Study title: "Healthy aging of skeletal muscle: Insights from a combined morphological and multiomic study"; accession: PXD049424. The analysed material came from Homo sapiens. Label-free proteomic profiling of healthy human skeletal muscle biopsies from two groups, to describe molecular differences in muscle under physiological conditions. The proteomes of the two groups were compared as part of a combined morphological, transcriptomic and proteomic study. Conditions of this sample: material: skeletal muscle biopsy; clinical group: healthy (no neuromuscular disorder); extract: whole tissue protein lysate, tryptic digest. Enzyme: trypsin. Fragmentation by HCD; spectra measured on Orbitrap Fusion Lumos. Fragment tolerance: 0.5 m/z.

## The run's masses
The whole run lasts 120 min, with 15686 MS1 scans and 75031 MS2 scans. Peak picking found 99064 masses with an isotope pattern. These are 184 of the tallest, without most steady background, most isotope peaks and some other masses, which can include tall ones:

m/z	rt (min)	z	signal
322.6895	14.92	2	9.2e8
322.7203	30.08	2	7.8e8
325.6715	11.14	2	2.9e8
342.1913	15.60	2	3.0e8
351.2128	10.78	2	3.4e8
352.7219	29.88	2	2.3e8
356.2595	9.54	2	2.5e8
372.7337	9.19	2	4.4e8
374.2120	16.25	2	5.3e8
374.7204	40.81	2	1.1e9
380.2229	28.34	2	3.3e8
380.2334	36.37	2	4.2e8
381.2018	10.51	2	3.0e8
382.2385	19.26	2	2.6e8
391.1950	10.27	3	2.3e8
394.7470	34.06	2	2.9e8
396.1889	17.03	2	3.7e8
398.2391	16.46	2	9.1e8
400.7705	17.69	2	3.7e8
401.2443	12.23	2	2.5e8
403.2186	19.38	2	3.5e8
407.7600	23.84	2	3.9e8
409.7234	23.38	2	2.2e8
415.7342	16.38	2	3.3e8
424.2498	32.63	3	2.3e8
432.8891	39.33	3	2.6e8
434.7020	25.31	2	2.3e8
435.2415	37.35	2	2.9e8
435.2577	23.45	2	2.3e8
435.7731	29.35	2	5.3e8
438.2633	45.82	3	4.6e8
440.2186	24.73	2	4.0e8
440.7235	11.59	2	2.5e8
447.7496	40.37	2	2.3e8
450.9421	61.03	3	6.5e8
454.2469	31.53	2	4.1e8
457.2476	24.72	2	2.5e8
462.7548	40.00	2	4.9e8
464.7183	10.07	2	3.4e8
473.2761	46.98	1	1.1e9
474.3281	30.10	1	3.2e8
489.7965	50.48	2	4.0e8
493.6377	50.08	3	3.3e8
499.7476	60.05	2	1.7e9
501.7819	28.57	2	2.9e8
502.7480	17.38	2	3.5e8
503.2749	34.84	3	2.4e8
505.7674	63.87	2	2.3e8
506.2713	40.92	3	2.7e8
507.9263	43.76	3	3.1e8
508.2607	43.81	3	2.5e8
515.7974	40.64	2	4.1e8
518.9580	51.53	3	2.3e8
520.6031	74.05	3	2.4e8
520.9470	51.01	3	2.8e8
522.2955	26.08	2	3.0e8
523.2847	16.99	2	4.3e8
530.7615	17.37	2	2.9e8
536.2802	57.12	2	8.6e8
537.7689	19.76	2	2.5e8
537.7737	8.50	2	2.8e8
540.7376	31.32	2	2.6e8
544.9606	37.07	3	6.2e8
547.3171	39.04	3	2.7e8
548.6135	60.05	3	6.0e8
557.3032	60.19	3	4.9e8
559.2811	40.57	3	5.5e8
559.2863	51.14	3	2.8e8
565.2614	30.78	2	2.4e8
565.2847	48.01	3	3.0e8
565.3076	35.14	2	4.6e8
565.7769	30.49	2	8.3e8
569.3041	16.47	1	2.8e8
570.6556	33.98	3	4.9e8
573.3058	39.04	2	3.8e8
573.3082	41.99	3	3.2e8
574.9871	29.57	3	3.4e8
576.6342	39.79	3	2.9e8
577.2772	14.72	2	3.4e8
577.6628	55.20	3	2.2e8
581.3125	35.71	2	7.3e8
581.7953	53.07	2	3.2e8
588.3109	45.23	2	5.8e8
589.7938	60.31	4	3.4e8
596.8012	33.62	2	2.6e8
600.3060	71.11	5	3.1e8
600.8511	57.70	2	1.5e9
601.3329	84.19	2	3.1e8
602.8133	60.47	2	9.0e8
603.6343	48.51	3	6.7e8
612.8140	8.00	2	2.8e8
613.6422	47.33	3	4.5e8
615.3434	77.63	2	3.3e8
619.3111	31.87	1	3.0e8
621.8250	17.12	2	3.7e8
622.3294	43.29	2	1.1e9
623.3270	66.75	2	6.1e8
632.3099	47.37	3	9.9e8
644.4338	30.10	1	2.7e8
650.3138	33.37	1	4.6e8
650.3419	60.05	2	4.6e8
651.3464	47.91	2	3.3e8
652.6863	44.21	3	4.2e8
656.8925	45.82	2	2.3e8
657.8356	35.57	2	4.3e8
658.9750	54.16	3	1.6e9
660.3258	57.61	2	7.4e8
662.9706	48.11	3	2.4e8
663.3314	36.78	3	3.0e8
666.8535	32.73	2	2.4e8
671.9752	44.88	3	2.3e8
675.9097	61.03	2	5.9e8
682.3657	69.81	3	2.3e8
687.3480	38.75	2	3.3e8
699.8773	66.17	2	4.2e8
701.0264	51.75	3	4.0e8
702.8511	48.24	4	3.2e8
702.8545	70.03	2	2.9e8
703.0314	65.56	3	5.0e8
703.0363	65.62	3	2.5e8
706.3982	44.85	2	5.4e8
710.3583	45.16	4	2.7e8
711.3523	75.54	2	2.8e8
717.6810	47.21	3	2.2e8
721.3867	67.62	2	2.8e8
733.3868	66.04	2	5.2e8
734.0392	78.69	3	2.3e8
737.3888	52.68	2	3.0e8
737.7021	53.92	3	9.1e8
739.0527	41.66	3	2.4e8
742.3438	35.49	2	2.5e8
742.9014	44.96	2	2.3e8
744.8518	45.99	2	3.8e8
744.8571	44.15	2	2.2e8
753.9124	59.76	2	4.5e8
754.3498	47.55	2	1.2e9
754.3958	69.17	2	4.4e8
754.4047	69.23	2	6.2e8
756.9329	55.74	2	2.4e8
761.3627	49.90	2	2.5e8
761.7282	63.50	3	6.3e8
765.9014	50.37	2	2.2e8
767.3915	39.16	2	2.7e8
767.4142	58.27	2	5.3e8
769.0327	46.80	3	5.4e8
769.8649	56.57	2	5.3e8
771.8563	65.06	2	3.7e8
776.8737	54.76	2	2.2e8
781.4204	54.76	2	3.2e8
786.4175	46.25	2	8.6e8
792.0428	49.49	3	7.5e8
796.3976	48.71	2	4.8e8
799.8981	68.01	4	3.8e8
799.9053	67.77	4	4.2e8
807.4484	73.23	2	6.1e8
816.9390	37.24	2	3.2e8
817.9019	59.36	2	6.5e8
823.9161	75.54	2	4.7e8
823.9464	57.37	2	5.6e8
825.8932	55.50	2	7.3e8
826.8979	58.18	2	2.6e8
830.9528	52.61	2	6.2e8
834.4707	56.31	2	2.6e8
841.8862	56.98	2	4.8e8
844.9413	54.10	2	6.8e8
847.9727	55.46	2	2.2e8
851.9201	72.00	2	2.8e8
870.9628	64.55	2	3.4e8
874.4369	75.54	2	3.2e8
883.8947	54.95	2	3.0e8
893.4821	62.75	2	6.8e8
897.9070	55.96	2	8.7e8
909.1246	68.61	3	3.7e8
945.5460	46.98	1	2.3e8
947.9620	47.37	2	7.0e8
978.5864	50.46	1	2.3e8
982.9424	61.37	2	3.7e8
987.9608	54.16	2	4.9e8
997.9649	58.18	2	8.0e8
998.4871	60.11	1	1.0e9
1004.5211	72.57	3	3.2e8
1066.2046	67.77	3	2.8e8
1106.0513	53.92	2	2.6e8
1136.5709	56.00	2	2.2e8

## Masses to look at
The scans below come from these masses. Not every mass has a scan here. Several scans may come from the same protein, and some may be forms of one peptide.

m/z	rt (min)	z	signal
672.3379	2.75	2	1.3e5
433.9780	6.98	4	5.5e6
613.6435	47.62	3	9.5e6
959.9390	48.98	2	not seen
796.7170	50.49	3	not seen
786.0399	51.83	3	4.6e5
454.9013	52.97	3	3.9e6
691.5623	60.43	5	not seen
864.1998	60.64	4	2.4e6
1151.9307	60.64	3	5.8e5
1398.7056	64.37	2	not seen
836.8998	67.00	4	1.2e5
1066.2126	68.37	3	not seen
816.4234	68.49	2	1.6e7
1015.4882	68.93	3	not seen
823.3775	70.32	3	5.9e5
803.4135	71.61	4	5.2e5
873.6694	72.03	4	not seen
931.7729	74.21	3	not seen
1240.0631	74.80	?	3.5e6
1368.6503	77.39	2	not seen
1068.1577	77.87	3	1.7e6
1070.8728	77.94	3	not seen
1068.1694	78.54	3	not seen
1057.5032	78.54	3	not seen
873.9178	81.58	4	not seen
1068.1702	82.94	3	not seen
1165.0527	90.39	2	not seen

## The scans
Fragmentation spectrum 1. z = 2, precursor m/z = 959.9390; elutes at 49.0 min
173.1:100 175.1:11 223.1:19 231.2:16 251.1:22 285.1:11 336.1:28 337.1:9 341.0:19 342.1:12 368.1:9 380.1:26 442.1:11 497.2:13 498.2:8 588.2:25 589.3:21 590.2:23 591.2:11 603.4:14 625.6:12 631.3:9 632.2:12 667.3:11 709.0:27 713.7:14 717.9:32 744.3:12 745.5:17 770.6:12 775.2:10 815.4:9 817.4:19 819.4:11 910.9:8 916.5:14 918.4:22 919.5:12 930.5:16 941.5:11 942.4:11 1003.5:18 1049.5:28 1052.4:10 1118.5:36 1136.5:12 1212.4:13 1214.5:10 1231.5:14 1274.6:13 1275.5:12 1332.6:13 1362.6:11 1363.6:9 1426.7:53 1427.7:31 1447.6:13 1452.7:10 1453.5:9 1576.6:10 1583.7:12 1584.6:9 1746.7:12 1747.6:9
Assignments:
| m/z | ion |
|---|---|
| 173.1 | y2 |
| 336.1 | y3 |
| 717.9 | b14-H2O(2+) |
| 819.4 | b7 |
| 918.4 | b8 |
| 919.5 | b8 M+1 |
| 1049.5 | b9 |
| 1118.5 | b10-H2O |
| 1136.5 | b10 |
| 1214.5 | y12 |
| 1452.7 | b14 |
| 1453.5 | b14 M+1 |
| 1583.7 | b15 |
| 1584.6 | b15 M+1 |
| 1746.7 | b16 |
| 1747.6 | b16 M+1 |
Peptide call: KDLYANNVMSGGTTMYPG
Reliability: 99%
From: Actin, alpha skeletal muscle (ACTA1, P68133)

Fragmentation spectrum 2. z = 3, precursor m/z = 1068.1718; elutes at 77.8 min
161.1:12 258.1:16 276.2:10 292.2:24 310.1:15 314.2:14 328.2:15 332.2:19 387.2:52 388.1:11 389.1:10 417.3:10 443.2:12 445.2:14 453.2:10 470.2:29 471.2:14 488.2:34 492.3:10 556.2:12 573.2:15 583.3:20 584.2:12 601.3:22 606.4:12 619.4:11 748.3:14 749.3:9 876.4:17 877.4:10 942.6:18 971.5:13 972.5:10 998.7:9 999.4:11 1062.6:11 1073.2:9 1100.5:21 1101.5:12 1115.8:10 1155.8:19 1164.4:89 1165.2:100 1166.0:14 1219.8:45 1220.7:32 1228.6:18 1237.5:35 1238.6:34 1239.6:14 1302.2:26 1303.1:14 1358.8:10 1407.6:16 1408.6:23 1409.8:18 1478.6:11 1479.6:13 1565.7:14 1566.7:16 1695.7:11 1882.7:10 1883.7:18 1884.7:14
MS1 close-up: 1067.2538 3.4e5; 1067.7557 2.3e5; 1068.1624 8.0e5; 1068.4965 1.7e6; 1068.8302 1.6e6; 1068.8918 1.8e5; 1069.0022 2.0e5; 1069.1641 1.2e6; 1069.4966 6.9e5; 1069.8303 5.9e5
Assignments: no ion series assigned
Peptide call: no peptide assigned

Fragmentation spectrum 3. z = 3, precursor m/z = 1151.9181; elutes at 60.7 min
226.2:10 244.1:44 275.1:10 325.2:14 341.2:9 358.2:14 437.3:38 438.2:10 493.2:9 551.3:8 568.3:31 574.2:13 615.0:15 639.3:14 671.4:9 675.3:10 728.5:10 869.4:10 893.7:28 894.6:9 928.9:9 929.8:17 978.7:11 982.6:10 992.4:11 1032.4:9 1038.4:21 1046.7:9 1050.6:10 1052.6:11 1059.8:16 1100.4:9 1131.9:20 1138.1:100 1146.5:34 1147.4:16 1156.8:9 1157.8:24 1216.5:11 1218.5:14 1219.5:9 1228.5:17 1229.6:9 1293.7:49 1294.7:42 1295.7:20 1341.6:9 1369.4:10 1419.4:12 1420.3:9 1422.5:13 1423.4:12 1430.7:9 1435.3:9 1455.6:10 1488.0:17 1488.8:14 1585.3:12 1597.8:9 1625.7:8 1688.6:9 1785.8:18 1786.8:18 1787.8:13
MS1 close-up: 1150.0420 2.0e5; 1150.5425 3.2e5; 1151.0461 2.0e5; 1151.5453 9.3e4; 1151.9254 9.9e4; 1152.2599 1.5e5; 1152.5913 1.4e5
Assignments:
| m/z | ion |
|---|---|
| 226.2 | y2-H2O |
| 244.1 | y2 |
| 341.2 | y3-NH3 |
| 358.2 | y3 |
| 437.3 | b3 |
| 438.2 | b3 M+1 |
| 493.2 | b7(2+) |
| 551.3 | y5-NH3 |
| 568.3 | y5 |
| 574.2 | b4 |
| 615.0 | b9(2+) |
| 639.3 | y6 |
| 671.4 | b10(2+) |
| 675.3 | b5 |
| 869.4 | y8 |
| 893.7 | y16(2+) |
| 928.9 | y17(2+) |
| 978.7 | y18(2+) |
| 982.6 | y9 |
| 1228.5 | b9 |
| 1229.6 | b9 M+1 |
| 1293.7 | y12 |
| 1294.7 | y12 M+1 |
| 1341.6 | b10 |
| 1430.7 | y13 |
| 1597.8 | b12 |
| 1785.8 | y16 |
| 1786.8 | y16 M+1 |
Peptide call: IWHHTFYNELR(cit)VAPEEHPTLLTEAPLNPK
Reliability: 90%
From: Actin, alpha skeletal muscle (ACTA1, P68133) (or a close relative)

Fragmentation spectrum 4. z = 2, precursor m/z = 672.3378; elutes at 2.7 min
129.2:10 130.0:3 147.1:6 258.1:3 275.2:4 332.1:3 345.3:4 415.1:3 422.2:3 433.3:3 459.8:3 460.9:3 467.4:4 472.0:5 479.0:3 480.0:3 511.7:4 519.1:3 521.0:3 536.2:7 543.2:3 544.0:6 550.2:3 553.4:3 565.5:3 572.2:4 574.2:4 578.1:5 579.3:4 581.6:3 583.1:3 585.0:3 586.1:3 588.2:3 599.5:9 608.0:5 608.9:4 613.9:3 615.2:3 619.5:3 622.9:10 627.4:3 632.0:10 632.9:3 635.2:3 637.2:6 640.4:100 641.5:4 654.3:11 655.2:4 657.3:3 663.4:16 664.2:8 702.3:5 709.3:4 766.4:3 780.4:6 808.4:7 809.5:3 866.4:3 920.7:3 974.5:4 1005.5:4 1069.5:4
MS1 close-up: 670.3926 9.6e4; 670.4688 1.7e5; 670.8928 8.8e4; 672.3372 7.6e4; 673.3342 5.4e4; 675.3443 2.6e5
Assignments:
| m/z | ion |
|---|---|
| 129.2 | a1 |
| 147.1 | y1 |
| 258.1 | y2-NH3 |
| 275.2 | y2 |
| 332.1 | y3 |
| 422.2 | b3 |
| 536.2 | y5 |
| 599.5 | b11(2+) |
| 663.4 | p-H2O(2+) |
| 664.2 | p-NH3(2+) |
| 709.3 | b6 |
| 766.4 | y7 |
| 808.4 | b7 |
| 809.5 | b7 M+1 |
| 1069.5 | b10 |
Peptide call: RHQGVMVGM(ox)GQK
Reliability: 99%
From: Actin, alpha skeletal muscle (ACTA1, P68133) (or a close relative)

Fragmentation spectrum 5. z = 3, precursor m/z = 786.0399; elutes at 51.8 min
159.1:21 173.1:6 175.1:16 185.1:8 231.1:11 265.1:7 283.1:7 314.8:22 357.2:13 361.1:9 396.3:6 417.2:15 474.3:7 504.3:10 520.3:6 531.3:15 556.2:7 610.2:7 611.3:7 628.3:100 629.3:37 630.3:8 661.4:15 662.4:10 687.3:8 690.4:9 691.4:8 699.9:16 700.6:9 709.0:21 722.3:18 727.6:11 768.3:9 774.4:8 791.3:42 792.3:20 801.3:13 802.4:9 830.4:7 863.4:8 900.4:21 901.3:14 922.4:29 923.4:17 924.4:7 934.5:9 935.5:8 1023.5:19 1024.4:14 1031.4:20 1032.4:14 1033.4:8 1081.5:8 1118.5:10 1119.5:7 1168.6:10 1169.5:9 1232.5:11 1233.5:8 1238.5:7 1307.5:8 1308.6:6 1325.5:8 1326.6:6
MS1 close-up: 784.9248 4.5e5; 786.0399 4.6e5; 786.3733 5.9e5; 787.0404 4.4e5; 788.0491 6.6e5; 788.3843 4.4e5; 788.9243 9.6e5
Assignments: no ion series assigned
Peptide call: unassigned

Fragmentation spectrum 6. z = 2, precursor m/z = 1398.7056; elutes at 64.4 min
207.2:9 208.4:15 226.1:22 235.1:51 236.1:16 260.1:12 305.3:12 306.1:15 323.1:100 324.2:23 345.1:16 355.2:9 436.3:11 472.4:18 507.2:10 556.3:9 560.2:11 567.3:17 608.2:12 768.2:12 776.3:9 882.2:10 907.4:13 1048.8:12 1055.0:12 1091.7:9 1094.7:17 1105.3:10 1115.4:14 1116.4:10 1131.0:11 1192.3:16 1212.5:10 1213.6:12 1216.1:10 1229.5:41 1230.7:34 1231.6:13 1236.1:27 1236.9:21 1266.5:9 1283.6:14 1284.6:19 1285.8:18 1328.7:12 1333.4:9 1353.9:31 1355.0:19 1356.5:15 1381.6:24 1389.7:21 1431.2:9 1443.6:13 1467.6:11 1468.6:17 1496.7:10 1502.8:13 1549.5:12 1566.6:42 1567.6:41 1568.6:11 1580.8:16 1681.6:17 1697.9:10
Assignments:
| m/z | ion |
|---|---|
| 260.1 | b3 |
| 306.1 | y3-H2O |
| 345.1 | a4 |
| 355.2 | b4-H2O |
| 472.4 | b5 |
| 567.3 | b6-H2O |
| 1115.4 | b12 |
| 1116.4 | b12 M+1 |
| 1212.5 | y11-H2O or y23(2+) |
| 1353.9 | b14 or b26(2+) |
| 1389.7 | p-H2O(2+) |
| 1443.6 | y13 |
| 1467.6 | b15 |
| 1566.6 | b16 |
| 1567.6 | b16 M+1 |
| 1580.8 | y14 |
Peptide call: TTGIVLDSGDGVTHNVPIYEGYALPHA
Reliability: 90%
From: Actin, alpha skeletal muscle (ACTA1, P68133) (or a close relative)

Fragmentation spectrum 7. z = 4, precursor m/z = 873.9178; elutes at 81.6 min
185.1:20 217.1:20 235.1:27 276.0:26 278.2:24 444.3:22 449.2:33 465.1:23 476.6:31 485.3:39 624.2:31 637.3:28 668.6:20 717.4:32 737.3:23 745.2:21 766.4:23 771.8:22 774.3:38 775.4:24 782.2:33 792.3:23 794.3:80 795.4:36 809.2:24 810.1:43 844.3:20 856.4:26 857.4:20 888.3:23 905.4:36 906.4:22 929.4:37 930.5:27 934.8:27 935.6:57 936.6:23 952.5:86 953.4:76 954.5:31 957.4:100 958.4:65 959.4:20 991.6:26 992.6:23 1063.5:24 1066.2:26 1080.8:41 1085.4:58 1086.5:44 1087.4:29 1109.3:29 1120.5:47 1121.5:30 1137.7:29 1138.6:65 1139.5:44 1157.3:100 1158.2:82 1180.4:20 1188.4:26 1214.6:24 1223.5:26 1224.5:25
Assignments:
| m/z | ion |
|---|---|
| 278.2 | y2 |
| 465.1 | b3 |
| 737.3 | y6-H2O |
| 771.8 | y21(3+) |
| 774.3 | b6-H2O |
| 775.4 | b6-H2O M+1 |
| 792.3 | b6 |
| 856.4 | y7 |
| 888.3 | b7-NH3 |
| 905.4 | b7 |
| 934.8 | y17(2+) or y25(3+) |
| 957.4 | y8 |
| 958.4 | y8 M+1 |
| 991.6 | y18(2+) |
| 1157.3 | y21(2+) |
| 1180.4 | b9 |
| 1223.5 | y10 |
Peptide call: FR(cit)C(cam)PETLFQPSFIGMESAGIHETTYNSIMK
Reliability: 30%
From: Actin, alpha skeletal muscle (ACTA1, P68133) (or a close relative), if the peptide is right

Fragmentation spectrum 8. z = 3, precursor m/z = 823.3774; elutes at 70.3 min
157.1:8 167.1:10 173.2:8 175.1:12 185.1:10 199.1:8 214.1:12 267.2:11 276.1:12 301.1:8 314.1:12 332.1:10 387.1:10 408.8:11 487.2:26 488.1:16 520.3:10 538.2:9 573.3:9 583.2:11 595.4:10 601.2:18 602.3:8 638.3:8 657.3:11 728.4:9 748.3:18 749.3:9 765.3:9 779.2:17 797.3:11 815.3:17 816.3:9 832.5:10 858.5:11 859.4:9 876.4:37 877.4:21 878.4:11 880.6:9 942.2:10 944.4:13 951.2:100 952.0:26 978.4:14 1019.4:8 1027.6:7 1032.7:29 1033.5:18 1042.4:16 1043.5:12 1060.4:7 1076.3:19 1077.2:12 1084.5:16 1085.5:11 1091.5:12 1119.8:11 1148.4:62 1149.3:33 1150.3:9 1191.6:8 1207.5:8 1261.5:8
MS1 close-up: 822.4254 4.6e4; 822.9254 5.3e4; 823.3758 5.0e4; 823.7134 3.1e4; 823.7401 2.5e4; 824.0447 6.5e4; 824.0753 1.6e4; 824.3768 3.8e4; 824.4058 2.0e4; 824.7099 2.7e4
Assignments:
| m/z | ion |
|---|---|
| 332.1 | y3-H2O |
| 387.1 | b3 |
| 487.2 | y4 |
| 583.2 | b5-H2O |
| 601.2 | b5 |
| 602.3 | b5 M+1 |
| 657.3 | y6 |
| 728.4 | y7 |
| 748.3 | b6 or y14(2+) |
| 797.3 | y8-H2O or y15(2+) |
| 815.3 | y8 |
| 816.3 | y8 M+1 |
| 876.4 | b7 |
| 877.4 | b7 M+1 |
| 944.4 | y9 |
| 1042.4 | b9-H2O |
| 1043.5 | b9-H2O M+1 |
| 1060.4 | b9 |
| 1091.5 | y10 |
| 1148.4 | y11 |
| 1149.3 | y11 M+1 |
| 1207.5 | b10 |
| 1261.5 | y12 |
Peptide call: C(cam)PETLFQPSFIGM(ox)ESAGIHETT
Reliability: 99%
From: Actin, alpha skeletal muscle (ACTA1, P68133) (or a close relative)

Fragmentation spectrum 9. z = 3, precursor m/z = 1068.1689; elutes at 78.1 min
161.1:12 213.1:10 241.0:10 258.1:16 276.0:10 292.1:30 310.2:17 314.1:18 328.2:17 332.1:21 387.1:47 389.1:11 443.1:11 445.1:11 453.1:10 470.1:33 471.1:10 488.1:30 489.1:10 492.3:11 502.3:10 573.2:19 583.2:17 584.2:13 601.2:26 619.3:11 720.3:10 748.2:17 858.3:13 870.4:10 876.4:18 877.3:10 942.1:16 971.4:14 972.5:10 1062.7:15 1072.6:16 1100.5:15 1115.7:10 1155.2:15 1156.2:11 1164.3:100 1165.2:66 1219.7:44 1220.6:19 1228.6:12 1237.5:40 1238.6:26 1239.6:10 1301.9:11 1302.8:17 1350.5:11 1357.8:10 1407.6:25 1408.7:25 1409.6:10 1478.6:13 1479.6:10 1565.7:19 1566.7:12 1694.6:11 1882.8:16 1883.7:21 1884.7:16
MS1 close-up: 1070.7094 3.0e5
Assignments: no ion series assigned
Peptide call: no reliable match

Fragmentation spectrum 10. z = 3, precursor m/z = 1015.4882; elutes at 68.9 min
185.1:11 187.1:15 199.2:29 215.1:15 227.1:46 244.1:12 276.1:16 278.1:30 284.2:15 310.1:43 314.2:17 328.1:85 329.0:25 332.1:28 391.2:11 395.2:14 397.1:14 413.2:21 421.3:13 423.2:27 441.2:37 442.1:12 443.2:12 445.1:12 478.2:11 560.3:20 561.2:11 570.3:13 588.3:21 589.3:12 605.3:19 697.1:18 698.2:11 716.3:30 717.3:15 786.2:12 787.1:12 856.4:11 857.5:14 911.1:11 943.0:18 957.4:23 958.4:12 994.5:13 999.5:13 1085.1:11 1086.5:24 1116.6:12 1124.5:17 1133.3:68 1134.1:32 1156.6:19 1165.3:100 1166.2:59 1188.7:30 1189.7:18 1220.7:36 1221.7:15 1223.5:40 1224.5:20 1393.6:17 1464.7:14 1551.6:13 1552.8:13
Assignments:
| m/z | ion |
|---|---|
| 227.1 | b2 |
| 278.1 | y2 |
| 310.1 | b3-H2O |
| 328.1 | b3 |
| 391.2 | y3 |
| 413.2 | a4 |
| 423.2 | b4-H2O |
| 441.2 | b4 |
| 442.1 | b4 M+1 |
| 478.2 | y4 |
| 560.3 | a5 |
| 570.3 | b5-H2O |
| 588.3 | b5 |
| 716.3 | b6 |
| 717.3 | b6 M+1 |
| 856.4 | y7 |
| 943.0 | y17(2+) |
| 957.4 | y8 |
| 958.4 | y8 M+1 |
| 999.5 | y18(2+) |
| 1086.5 | y9 |
| 1116.6 | y20(2+) |
| 1165.3 | y21(2+) |
| 1223.5 | y10 |
| 1224.5 | y10 M+1 |
| 1393.6 | y12 |
| 1464.7 | y13 |
| 1551.6 | y14 |
| 1552.8 | y14 M+1 |
Peptide call: PETLFQPSFIGM(ox)ESAGIHETTYNSIMK
Reliability: 99%
From: Actin, alpha skeletal muscle (ACTA1, P68133) (or a close relative)

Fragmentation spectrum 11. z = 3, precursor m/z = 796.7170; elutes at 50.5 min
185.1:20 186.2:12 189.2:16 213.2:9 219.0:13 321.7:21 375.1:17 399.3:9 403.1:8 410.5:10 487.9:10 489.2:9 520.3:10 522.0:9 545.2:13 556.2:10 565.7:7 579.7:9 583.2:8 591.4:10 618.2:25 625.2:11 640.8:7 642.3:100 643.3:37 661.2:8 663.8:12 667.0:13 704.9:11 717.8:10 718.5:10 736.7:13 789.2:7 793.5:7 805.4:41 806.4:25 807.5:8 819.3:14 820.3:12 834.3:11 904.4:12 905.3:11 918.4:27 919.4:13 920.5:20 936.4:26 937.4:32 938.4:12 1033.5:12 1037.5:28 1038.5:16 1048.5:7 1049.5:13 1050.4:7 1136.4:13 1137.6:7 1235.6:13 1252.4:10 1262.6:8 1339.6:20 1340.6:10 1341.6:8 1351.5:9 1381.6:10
Against scan 1, the neutral mass is about 469.27 Da heavier. The peaks in common include scan 1's b7, b8, b9 and b10. Moved by the same mass: scan 1's y2 to 642.3 (y6 here), y3 to 805.4 (y7 here).
Assignments:
| m/z | ion |
|---|---|
| 189.2 | y1 |
| 321.7 | y6(2+) |
| 375.1 | y3 |
| 403.1 | y7(2+) |
| 520.3 | b4 |
| 545.2 | y5 |
| 642.3 | y6 |
| 643.3 | y6 M+1 |
| 717.8 | b14-H2O(2+) |
| 805.4 | y7 |
| 806.4 | y7 M+1 |
| 819.3 | b7 |
| 918.4 | b8 |
| 919.4 | b8 M+1 |
| 936.4 | y8 |
| 1037.5 | y9 |
| 1038.5 | y9 M+1 |
| 1049.5 | b9 |
| 1050.4 | b9 M+1 |
| 1136.4 | b10 |
| 1252.4 | y12 |
| 1339.6 | y13 |
| 1340.6 | y13 M+1 |
| 1351.5 | b13 |
Peptide call: KDLYANNVMSGGTTMYPGIADR(me)
Reliability: 85%
From: Actin, alpha skeletal muscle (ACTA1, P68133)

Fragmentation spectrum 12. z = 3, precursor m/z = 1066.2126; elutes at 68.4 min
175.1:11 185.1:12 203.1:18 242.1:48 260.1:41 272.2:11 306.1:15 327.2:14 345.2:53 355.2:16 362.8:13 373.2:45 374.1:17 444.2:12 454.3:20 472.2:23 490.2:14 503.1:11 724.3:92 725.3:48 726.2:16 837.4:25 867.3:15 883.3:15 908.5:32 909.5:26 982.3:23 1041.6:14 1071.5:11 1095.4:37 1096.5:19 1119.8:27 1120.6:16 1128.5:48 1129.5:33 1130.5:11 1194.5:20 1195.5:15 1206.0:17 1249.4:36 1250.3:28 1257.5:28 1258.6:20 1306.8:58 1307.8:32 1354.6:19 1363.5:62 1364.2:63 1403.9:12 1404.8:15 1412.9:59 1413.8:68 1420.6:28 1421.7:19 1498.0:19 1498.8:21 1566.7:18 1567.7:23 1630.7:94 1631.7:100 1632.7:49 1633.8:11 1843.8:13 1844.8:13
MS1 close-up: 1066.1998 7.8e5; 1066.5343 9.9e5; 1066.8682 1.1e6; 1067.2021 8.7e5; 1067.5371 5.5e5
Against scan 6, the neutral mass is about 400.22 Da heavier. Recurring here: that scan's b3, b5 and b16. Moved by the same mass: scan 6's y13 to 1843.8 (y16 here).
Assignments:
| m/z | ion |
|---|---|
| 175.1 | y1 |
| 203.1 | b2 |
| 242.1 | b3-H2O |
| 260.1 | b3 |
| 306.1 | y2 |
| 345.2 | a4 |
| 355.2 | b4-H2O |
| 362.8 | y6(2+) |
| 373.2 | b4 |
| 444.2 | a5 |
| 454.3 | b5-H2O |
| 472.2 | b5 |
| 490.2 | y4 |
| 724.3 | y6 |
| 725.3 | y6 M+1 |
| 837.4 | y7 |
| 908.5 | y8 |
| 1041.6 | y18(2+) |
| 1071.5 | y9 |
| 1119.8 | y20(2+) |
| 1128.5 | y10 |
| 1129.5 | y10 M+1 |
| 1206.0 | y22(2+) |
| 1249.4 | y23(2+) |
| 1257.5 | y11 |
| 1258.6 | y11 M+1 |
| 1306.8 | y24(2+) |
| 1363.5 | y25(2+) |
| 1412.9 | y26(2+) |
| 1420.6 | y12 |
| 1421.7 | y12 M+1 |
| 1498.0 | y28(2+) |
| 1566.7 | b16 |
| 1630.7 | y14 |
| 1631.7 | y14 M+1 |
| 1843.8 | y16 |
| 1844.8 | y16 M+1 |
Peptide call: TTGIVLDSGDGVTHNVPIYEGYALPHAIMR
Reliability: 99%
From: Actin, alpha skeletal muscle (ACTA1, P68133) (or a close relative)

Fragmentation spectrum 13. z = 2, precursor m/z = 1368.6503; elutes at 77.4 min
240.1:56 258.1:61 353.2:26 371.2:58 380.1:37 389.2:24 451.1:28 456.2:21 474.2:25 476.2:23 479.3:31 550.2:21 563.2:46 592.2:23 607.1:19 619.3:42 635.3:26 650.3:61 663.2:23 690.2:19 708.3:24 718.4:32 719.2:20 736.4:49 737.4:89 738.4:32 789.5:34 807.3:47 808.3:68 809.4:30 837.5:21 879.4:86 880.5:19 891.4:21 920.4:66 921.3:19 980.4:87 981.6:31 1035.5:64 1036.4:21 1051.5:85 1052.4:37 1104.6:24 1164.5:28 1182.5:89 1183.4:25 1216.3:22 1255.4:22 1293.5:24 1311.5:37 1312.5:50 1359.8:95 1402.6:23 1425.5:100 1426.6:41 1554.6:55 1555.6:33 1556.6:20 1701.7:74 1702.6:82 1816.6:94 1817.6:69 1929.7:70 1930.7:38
Assignments:
| m/z | ion |
|---|---|
| 240.1 | b2-H2O |
| 258.1 | b2 |
| 353.2 | b3-H2O |
| 371.2 | b3 |
| 389.2 | y3 |
| 456.2 | b4-H2O |
| 474.2 | b4 |
| 476.2 | y4 |
| 563.2 | y5 |
| 592.2 | y12(2+) |
| 650.3 | y6 |
| 708.3 | a6 |
| 718.4 | b6-H2O |
| 736.4 | b6 |
| 737.4 | y7 |
| 738.4 | y7 M+1 |
| 807.3 | b7 |
| 808.3 | y8 |
| 809.4 | y8 M+1 |
| 879.4 | y9 |
| 880.5 | y9 M+1 |
| 920.4 | b8 |
| 921.3 | b8 M+1 |
| 980.4 | y10 |
| 981.6 | y10 M+1 |
| 1035.5 | b9 |
| 1036.4 | b9 M+1 |
| 1051.5 | y11 |
| 1052.4 | y11 M+1 |
| 1164.5 | b10-H2O or y12-H2O |
| 1182.5 | y12 or b10 |
| 1293.5 | b11-H2O or y13-H2O |
| 1311.5 | y13 or b11 |
| 1359.8 | p-H2O(2+) |
| 1425.5 | y14 |
| 1426.6 | y14 M+1 |
| 1554.6 | y15 |
| 1555.6 | y15 M+1 |
| 1701.7 | y16 |
| 1702.6 | y16 M+1 |
| 1816.6 | y17 |
| 1817.6 | y17 M+1 |
| 1929.7 | y18 |
| 1930.7 | y18 M+1 |
Peptide call: EKLCYVALDFENEMATAASSSSLEK
Reliability: 90%
From: Actin, alpha skeletal muscle (ACTA1, P68133) (or a close relative)

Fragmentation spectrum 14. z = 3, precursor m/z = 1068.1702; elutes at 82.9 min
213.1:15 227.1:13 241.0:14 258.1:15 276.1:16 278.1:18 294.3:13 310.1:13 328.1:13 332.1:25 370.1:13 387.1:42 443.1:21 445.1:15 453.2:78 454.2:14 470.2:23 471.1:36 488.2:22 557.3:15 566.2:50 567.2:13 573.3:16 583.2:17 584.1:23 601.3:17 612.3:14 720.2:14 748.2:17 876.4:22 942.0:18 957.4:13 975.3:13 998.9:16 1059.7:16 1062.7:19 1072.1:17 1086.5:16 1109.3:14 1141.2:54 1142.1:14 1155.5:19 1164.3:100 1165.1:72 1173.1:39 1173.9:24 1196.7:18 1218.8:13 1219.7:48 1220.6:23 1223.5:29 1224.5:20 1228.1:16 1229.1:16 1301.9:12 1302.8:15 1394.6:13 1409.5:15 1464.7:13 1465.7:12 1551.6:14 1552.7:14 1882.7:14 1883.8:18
Compared with scan 10, this peptide measures about 158.05 Da heavier. Recurring here: scan 10's y2, y8, y9, y10, y13 and y14.
Assignments:
| m/z | ion |
|---|---|
| 258.1 | b2 |
| 278.1 | y2 |
| 387.1 | b3 |
| 470.2 | b4-H2O |
| 488.2 | b4 |
| 573.3 | a5 |
| 583.2 | b5-H2O |
| 601.3 | b5 |
| 612.3 | y10(2+) |
| 748.2 | b6 |
| 876.4 | b7 |
| 942.0 | y17(2+) |
| 957.4 | y8 |
| 998.9 | y18(2+) |
| 1072.1 | y19(2+) |
| 1086.5 | y9 |
| 1164.3 | y21(2+) |
| 1173.9 | b21(2+) |
| 1223.5 | y10 |
| 1228.1 | y22(2+) |
| 1301.9 | y23(2+) |
| 1464.7 | y13 |
| 1465.7 | y13 M+1 |
| 1551.6 | y14 |
| 1552.7 | y14 M+1 |
| 1882.7 | y17 |
| 1883.8 | y17 M+1 |
Peptide call: C(cam)PETLFQPSFIGME(me)SAGIHETTYNSIMK
Reliability: 85%
From: Actin, alpha skeletal muscle (ACTA1, P68133) (or a close relative)

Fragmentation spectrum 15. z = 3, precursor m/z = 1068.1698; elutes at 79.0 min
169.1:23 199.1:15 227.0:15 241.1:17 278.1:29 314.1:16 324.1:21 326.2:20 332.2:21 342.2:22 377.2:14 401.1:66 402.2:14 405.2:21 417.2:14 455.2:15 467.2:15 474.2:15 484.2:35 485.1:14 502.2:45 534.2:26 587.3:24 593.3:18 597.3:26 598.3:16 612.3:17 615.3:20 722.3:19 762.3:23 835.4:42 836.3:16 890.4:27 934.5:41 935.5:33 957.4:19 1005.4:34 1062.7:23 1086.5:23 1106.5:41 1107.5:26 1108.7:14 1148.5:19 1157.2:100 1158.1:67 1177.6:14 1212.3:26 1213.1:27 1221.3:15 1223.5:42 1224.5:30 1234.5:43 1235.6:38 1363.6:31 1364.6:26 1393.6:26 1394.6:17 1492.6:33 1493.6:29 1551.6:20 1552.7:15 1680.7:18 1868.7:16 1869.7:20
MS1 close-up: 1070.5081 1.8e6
Same precursor as scan 14, but 4 min earlier. A modification may sit on another residue here, which would move the fragments between the two sites. Shared peaks include that scan's y2, y8, y9, y10, y10(2+) and y14.
Assignments:
| m/z | ion |
|---|---|
| 278.1 | y2 |
| 401.1 | b3 |
| 402.2 | b3 M+1 |
| 474.2 | a4 |
| 484.2 | b4-H2O |
| 485.1 | b4-H2O M+1 |
| 502.2 | b4 |
| 587.3 | a5 |
| 597.3 | b5-H2O |
| 612.3 | y10(2+) |
| 615.3 | b5 |
| 762.3 | b6 |
| 890.4 | b7 |
| 957.4 | y8 |
| 1086.5 | y9 |
| 1148.5 | y21-NH3(2+) or y21-H2O(2+) |
| 1157.2 | y21(2+) |
| 1221.3 | y22(2+) |
| 1223.5 | y10 |
| 1224.5 | y10 M+1 |
| 1393.6 | y12 |
| 1394.6 | y12 M+1 |
| 1551.6 | y14 |
| 1552.7 | y14 M+1 |
| 1680.7 | y15 |
| 1868.7 | y17 |
| 1869.7 | y17 M+1 |
Peptide call: C(cam)PE(me)TLFQPSFIGMESAGIHETTYNSIMK
Reliability: 90%
From: Actin, alpha skeletal muscle (ACTA1, P68133) (or a close relative)

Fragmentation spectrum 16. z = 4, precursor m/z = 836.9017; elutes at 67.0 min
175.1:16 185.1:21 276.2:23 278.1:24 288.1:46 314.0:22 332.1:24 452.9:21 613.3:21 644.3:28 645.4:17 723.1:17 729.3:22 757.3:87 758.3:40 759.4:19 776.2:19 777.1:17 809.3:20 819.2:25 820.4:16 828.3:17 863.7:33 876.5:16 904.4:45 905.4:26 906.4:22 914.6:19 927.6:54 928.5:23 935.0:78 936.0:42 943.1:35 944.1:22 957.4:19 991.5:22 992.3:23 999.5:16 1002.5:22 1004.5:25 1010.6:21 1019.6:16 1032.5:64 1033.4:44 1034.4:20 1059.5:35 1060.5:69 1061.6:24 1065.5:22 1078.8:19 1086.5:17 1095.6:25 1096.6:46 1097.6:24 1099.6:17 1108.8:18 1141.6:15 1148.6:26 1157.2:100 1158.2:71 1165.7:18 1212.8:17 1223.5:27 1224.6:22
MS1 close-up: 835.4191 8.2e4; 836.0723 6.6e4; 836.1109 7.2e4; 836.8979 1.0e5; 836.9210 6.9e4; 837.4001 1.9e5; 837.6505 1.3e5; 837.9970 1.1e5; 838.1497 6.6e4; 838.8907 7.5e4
Relative to scan 14, the neutral mass is about 142.09 Da heavier. The peaks in common include that scan's y2, y8, y9 and y10.
Assignments:
| m/z | ion |
|---|---|
| 278.1 | y2 |
| 452.9 | b7(2+) |
| 644.3 | b5 |
| 757.3 | b6 |
| 758.3 | b6 M+1 |
| 863.7 | y23(3+) |
| 876.5 | a7 |
| 904.4 | b7 |
| 905.4 | b7 M+1 |
| 935.0 | y17(2+) |
| 957.4 | y8 |
| 991.5 | y18(2+) |
| 1032.5 | b8 |
| 1033.4 | b8 M+1 |
| 1086.5 | y9 |
| 1099.6 | y20-H2O(2+) |
| 1108.8 | y20(2+) |
| 1157.2 | y21(2+) |
| 1223.5 | y10 |
| 1224.6 | y10 M+1 |
Peptide call: RC(cam)PETLFQPSFIGMESAGIHETTYNSIMK
Reliability: 99%
From: Actin, alpha skeletal muscle (ACTA1, P68133) (or a close relative)

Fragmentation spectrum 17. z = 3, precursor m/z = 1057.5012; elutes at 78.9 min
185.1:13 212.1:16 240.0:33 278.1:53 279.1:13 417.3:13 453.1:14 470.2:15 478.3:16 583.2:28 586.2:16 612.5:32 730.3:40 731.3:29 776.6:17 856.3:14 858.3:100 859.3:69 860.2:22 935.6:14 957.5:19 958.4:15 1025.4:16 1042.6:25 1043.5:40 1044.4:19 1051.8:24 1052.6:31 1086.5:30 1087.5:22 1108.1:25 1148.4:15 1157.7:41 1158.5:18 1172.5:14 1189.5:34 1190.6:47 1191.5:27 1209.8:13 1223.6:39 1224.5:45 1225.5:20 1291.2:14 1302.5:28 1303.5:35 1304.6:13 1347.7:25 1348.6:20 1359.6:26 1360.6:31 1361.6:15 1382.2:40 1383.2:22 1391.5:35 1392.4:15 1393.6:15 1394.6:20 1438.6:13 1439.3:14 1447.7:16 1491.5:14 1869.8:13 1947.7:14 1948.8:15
Assignments:
| m/z | ion |
|---|---|
| 240.0 | b2-H2O |
| 278.1 | y2 |
| 453.1 | b4-NH3 |
| 470.2 | b4 |
| 478.3 | y4 |
| 583.2 | b5 |
| 612.5 | y10(2+) |
| 730.3 | b6 |
| 776.6 | y14(2+) |
| 856.3 | y7 |
| 858.3 | b7 |
| 859.3 | b7 M+1 |
| 957.5 | y8 |
| 958.4 | y8 M+1 |
| 1025.4 | b9-NH3 |
| 1051.8 | p-H2O(3+) |
| 1086.5 | y9 |
| 1087.5 | y9 M+1 |
| 1172.5 | b10-NH3 |
| 1189.5 | b10 |
| 1223.6 | y10 |
| 1302.5 | b11 |
| 1359.6 | b12 |
| 1393.6 | y12 |
Peptide call: C(cam)PET(-h2o)LFQPSFIGMESAGIHETTYNSIMK
Reliability: 50%
Also possible: C(cam)PE(-h2o)TLFQPSFIGMESAGIHETTYNSIMK, 30%
The site of the modification is ambiguous.
From: Actin, alpha skeletal muscle (ACTA1, P68133) (or a close relative), if the peptide is right

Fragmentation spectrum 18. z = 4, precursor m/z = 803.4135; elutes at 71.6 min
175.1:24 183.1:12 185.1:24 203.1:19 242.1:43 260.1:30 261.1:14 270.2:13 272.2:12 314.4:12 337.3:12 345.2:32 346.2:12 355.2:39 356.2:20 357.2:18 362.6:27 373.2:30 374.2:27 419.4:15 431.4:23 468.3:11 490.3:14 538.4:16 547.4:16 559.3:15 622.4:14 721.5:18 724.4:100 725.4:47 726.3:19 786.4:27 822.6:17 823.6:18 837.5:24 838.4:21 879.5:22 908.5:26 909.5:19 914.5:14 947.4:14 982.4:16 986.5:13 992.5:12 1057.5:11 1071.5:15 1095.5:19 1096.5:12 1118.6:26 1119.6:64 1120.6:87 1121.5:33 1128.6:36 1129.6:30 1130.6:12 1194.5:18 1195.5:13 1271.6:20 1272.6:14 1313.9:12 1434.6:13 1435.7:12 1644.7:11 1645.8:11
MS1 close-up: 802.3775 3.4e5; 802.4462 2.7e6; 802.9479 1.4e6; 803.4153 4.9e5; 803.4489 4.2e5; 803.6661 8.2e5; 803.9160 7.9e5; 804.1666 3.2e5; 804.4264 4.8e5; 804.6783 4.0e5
Compared with scan 12, the neutral mass is about 14.01 Da heavier. Recurring here: scan 12's y1, y4, y6, y6(2+), y7, y8, y9 and y10. Shifted by that mass, divided by the ion's charge: scan 12's y11 to 1271.6, y12 to 1434.6, y14 to 1644.7, y24(2+) to 1313.9.
Assignments:
| m/z | ion |
|---|---|
| 175.1 | y1 |
| 185.1 | b2-H2O |
| 203.1 | b2 |
| 242.1 | b3-H2O |
| 260.1 | b3 |
| 314.4 | y5(2+) |
| 345.2 | a4 |
| 355.2 | b4-H2O |
| 362.6 | y6(2+) |
| 373.2 | b4 |
| 419.4 | y3 or y7(2+) |
| 490.3 | y4 |
| 724.4 | y6 |
| 725.4 | y6 M+1 |
| 837.5 | y7 |
| 908.5 | y8 |
| 909.5 | y8 M+1 |
| 1071.5 | y9 |
| 1128.6 | y10 |
| 1129.6 | y10 M+1 |
| 1271.6 | y11 |
| 1272.6 | y11 M+1 |
| 1313.9 | y24(2+) |
| 1434.6 | y12 |
| 1435.7 | y12 M+1 |
| 1644.7 | y14 |
| 1645.8 | y14 M+1 |
Peptide call: TTGIVLDSGDGVTHNVPIYE(me)GYALPHAIMR
Reliability: 85%
From: Actin, alpha skeletal muscle (ACTA1, P68133) (or a close relative)

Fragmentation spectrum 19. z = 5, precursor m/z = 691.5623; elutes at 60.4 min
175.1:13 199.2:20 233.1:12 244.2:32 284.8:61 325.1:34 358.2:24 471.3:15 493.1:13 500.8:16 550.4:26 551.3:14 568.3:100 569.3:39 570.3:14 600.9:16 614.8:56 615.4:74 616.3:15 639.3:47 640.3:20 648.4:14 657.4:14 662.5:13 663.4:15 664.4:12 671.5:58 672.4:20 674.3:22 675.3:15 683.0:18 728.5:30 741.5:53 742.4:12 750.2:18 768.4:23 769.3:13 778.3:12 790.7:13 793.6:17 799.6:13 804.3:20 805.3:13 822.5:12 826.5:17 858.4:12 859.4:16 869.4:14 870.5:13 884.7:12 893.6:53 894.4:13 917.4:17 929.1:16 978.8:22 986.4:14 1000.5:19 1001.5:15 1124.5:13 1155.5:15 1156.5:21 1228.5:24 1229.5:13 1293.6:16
The same neutral mass as scan 3, in a different charge state and at about the same time. Recurring here: scan 3's y2, y3, y5, y6, y8, y16(2+), y17(2+) and y18(2+).
Assignments:
| m/z | ion |
|---|---|
| 244.2 | y2 |
| 284.8 | y5(2+) |
| 358.2 | y3 |
| 471.3 | y4 |
| 550.4 | b8(2+) or y5-H2O |
| 568.3 | y5 |
| 569.3 | y5 M+1 |
| 614.8 | b9(2+) |
| 639.3 | y6 |
| 640.3 | y6 M+1 |
| 671.5 | b10(2+) |
| 768.4 | y7 |
| 769.3 | y7 M+1 |
| 799.6 | b12(2+) |
| 804.3 | b6-H2O |
| 805.3 | b6-H2O M+1 |
| 869.4 | y8 |
| 893.6 | y16(2+) |
| 929.1 | y17(2+) |
| 978.8 | y18(2+) |
| 1228.5 | b9 |
| 1229.5 | b9 M+1 |
| 1293.6 | y12 or b21(2+) |
Peptide call: IWHHTFYNELR(cit)VAPEEHPTLLTEAPLNPK
Reliability: 60%
Also possible: IWHHTFYNELRVAPEEHPTLLTEAPLNPK with an M+1 precursor, 30%
From: Actin, alpha skeletal muscle (ACTA1, P68133) (or a close relative)

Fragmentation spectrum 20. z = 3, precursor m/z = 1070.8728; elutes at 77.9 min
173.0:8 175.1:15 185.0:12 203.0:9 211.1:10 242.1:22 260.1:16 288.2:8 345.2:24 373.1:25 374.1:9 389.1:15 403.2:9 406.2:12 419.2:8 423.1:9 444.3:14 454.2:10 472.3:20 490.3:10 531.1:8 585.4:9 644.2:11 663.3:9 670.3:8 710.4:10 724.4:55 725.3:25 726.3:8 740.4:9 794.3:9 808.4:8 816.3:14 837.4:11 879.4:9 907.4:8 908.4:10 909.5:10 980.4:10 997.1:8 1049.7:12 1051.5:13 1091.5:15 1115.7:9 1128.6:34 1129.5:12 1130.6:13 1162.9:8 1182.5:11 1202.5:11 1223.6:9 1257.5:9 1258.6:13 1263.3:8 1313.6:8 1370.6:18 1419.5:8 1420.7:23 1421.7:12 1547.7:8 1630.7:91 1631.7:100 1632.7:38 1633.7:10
Assignments: no ion series assigned
Peptide call: unknown

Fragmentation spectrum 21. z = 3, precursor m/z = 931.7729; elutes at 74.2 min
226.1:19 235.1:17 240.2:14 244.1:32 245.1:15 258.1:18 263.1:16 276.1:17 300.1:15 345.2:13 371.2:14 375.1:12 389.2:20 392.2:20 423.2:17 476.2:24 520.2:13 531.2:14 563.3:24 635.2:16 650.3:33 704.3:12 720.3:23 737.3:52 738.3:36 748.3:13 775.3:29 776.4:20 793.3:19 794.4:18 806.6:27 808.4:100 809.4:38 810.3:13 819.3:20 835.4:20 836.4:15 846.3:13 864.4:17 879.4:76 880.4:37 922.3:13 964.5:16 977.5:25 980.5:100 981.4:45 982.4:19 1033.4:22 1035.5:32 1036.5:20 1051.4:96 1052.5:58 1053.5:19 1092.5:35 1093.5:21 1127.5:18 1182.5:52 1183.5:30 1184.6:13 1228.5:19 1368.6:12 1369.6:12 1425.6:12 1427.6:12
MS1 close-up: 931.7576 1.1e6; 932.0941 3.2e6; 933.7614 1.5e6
Against scan 13, this peptide measures about 57.01 Da heavier. The peaks in common include that scan's y5, y6, y7, y8, y9, y10, y11 and y14. Shifted by that mass: that scan's b4 to 531.2, b6 to 793.3, b7 to 864.4, b8 to 977.5, b9 to 1092.5.
Assignments:
| m/z | ion |
|---|---|
| 240.2 | b2-H2O |
| 258.1 | b2 |
| 276.1 | y2 |
| 371.2 | b3 |
| 389.2 | y3 |
| 476.2 | y4 |
| 531.2 | b4 |
| 563.3 | y5 |
| 650.3 | y6 |
| 704.3 | y14-H2O(2+) |
| 720.3 | y7-NH3 |
| 737.3 | y7 |
| 775.3 | b6-H2O |
| 793.3 | b6 |
| 806.6 | b13(2+) |
| 808.4 | y8 |
| 809.4 | y8 M+1 |
| 846.3 | b7-H2O |
| 864.4 | b7 |
| 879.4 | y9 |
| 880.4 | y9 M+1 |
| 977.5 | b8 |
| 980.5 | y10 |
| 981.4 | y10 M+1 |
| 1051.4 | y11 |
| 1052.5 | y11 M+1 |
| 1092.5 | b9 |
| 1093.5 | b9 M+1 |
| 1182.5 | y12 |
| 1183.5 | y12 M+1 |
| 1368.6 | b11 |
| 1369.6 | b11 M+1 |
| 1425.6 | y14 |
Peptide call: EKLC(cam)YVALDFENEMATAASSSSLEK
Reliability: 99%
From: Actin, alpha skeletal muscle (ACTA1, P68133) (or a close relative)

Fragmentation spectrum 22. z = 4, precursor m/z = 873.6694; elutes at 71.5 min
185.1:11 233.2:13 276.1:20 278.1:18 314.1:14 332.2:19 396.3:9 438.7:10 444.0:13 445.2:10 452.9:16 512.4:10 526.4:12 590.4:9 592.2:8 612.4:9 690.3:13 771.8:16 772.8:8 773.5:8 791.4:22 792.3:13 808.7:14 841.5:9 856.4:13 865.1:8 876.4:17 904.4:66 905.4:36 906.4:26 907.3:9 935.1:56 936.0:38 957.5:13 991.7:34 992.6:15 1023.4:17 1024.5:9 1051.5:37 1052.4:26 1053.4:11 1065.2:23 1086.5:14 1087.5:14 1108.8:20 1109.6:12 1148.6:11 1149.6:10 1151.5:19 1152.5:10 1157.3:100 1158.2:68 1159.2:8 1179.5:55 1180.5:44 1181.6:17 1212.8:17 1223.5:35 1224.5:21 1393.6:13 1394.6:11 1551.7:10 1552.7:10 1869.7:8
Relative to scan 16, this peptide measures about 147.07 Da heavier. Recurring here: scan 16's y2, y8, y9, y10, y17(2+), y18(2+), y20(2+) and y21(2+). Shifted by that mass, divided by the ion's charge: that scan's b5 to 791.4 (b6 here), b6 to 904.4 (b7 here), b7 to 1051.5 (b8 here), b7(2+) to 526.4 (b8(2+) here), b8 to 1179.5 (b9 here).
Assignments:
| m/z | ion |
|---|---|
| 276.1 | a2 |
| 278.1 | y2 |
| 396.3 | b6(2+) |
| 452.9 | b7(2+) |
| 526.4 | b8(2+) |
| 590.4 | b9(2+) |
| 592.2 | y5 |
| 612.4 | y10(2+) |
| 690.3 | b5 |
| 771.8 | y21(3+) |
| 791.4 | b6 |
| 792.3 | b6 M+1 |
| 856.4 | y7 |
| 876.4 | a7 |
| 904.4 | b7 |
| 905.4 | b7 M+1 |
| 935.1 | y17(2+) |
| 957.5 | y8 |
| 991.7 | y18(2+) |
| 1023.4 | a8 |
| 1051.5 | b8 |
| 1052.4 | b8 M+1 |
| 1065.2 | y19(2+) |
| 1086.5 | y9 |
| 1108.8 | y20(2+) |
| 1151.5 | a9 |
| 1157.3 | y21(2+) |
| 1179.5 | b9 |
| 1180.5 | b9 M+1 |
| 1223.5 | y10 |
| 1224.5 | y10 M+1 |
| 1393.6 | y12 |
| 1394.6 | y12 M+1 |
| 1551.7 | y14 or b27(2+) |
Peptide call: FRC(cam)PETLFQPSFIGMESAGIHETTYNSIMK
Reliability: 99%
From: Actin, alpha skeletal muscle (ACTA1, P68133) (or a close relative)

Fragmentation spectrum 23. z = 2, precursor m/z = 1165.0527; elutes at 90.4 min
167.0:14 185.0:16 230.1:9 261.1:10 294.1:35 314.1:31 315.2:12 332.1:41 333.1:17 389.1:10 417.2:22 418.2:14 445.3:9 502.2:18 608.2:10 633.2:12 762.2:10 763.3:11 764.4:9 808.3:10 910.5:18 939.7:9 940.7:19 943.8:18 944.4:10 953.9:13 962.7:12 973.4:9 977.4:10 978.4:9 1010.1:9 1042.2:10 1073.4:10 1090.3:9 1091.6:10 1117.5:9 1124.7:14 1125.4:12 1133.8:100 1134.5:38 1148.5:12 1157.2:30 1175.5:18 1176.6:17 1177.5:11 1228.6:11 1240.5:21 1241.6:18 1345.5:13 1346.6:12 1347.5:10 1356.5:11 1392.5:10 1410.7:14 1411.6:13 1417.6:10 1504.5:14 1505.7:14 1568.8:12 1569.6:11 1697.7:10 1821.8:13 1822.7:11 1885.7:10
Assignments:
| m/z | ion |
|---|---|
| 167.0 | b2-H2O |
| 185.0 | b2 |
| 294.1 | y2 |
| 314.1 | b3-H2O |
| 332.1 | b3 |
| 389.1 | y3-H2O |
| 417.2 | a4 |
| 445.3 | b4 |
| 502.2 | b5 |
| 608.2 | y5 |
| 633.2 | b6 |
| 762.2 | b7 |
| 973.4 | y8 |
| 977.4 | b10 |
| 1090.3 | b11 |
| 1356.5 | b13 |
Peptide call: PSFIGMESAGIHETTYNSIM(ox)K
Reliability: 99%
From: Actin, alpha skeletal muscle (ACTA1, P68133) (or a close relative)

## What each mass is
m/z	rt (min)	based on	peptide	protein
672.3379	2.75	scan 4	RHQGVMVGM(ox)GQK	ACTA1 (or a close relative)
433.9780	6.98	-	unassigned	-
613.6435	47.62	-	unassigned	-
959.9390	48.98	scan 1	KDLYANNVMSGGTTMYPG	ACTA1
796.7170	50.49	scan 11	KDLYANNVMSGGTTMYPGIADR(me)	ACTA1
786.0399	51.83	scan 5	unassigned	-
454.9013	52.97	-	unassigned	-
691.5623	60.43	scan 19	IWHHTFYNELR(cit)VAPEEHPTLLTEAPLNPK (modification uncertain)	ACTA1 (or a close relative)
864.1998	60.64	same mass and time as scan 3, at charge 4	IWHHTFYNELR(cit)VAPEEHPTLLTEAPLNPK	ACTA1 (or a close relative)
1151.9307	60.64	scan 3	IWHHTFYNELR(cit)VAPEEHPTLLTEAPLNPK	ACTA1 (or a close relative)
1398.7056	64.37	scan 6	TTGIVLDSGDGVTHNVPIYEGYALPHA	ACTA1 (or a close relative)
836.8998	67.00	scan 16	RC(cam)PETLFQPSFIGMESAGIHETTYNSIMK	ACTA1 (or a close relative)
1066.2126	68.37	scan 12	TTGIVLDSGDGVTHNVPIYEGYALPHAIMR	ACTA1 (or a close relative)
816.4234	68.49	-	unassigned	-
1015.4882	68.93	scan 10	PETLFQPSFIGM(ox)ESAGIHETTYNSIMK	ACTA1 (or a close relative)
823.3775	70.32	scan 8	C(cam)PETLFQPSFIGM(ox)ESAGIHETT	ACTA1 (or a close relative)
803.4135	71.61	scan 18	TTGIVLDSGDGVTHNVPIYE(me)GYALPHAIMR	ACTA1 (or a close relative)
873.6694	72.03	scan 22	FRC(cam)PETLFQPSFIGMESAGIHETTYNSIMK	ACTA1 (or a close relative)
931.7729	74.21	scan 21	EKLC(cam)YVALDFENEMATAASSSSLEK	ACTA1 (or a close relative)
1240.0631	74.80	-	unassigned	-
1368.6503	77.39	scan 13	EKLCYVALDFENEMATAASSSSLEK	ACTA1 (or a close relative)
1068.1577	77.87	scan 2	unassigned	-
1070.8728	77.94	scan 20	unassigned	-
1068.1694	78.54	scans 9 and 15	C(cam)PE(me)TLFQPSFIGMESAGIHETTYNSIMK	ACTA1 (or a close relative)
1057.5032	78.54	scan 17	C(cam)PET(-h2o)LFQPSFIGMESAGIHETTYNSIMK (only a guess)	ACTA1 (or a close relative), if the peptide is right
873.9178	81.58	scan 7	FR(cit)C(cam)PETLFQPSFIGMESAGIHETTYNSIMK (only a guess)	ACTA1 (or a close relative), if the peptide is right
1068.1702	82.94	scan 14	C(cam)PETLFQPSFIGME(me)SAGIHETTYNSIMK	ACTA1 (or a close relative)
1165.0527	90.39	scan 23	PSFIGMESAGIHETTYNSIM(ox)K	ACTA1 (or a close relative)

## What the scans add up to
- Scans 1, 3, 4, 6, 8, 10, 11, 12, 13, 14, 15, 16, 18, 19, 21, 22 and 23: 13 peptides of Actin, alpha skeletal muscle (ACTA1, P68133). These scans cover residues 41-52, 87-115, 150-179, 216-240, 257-286 and 293-314 of its 377 residues. 11 of the peptides could also come from a close relative. Scans 7 and 17 may belong here too.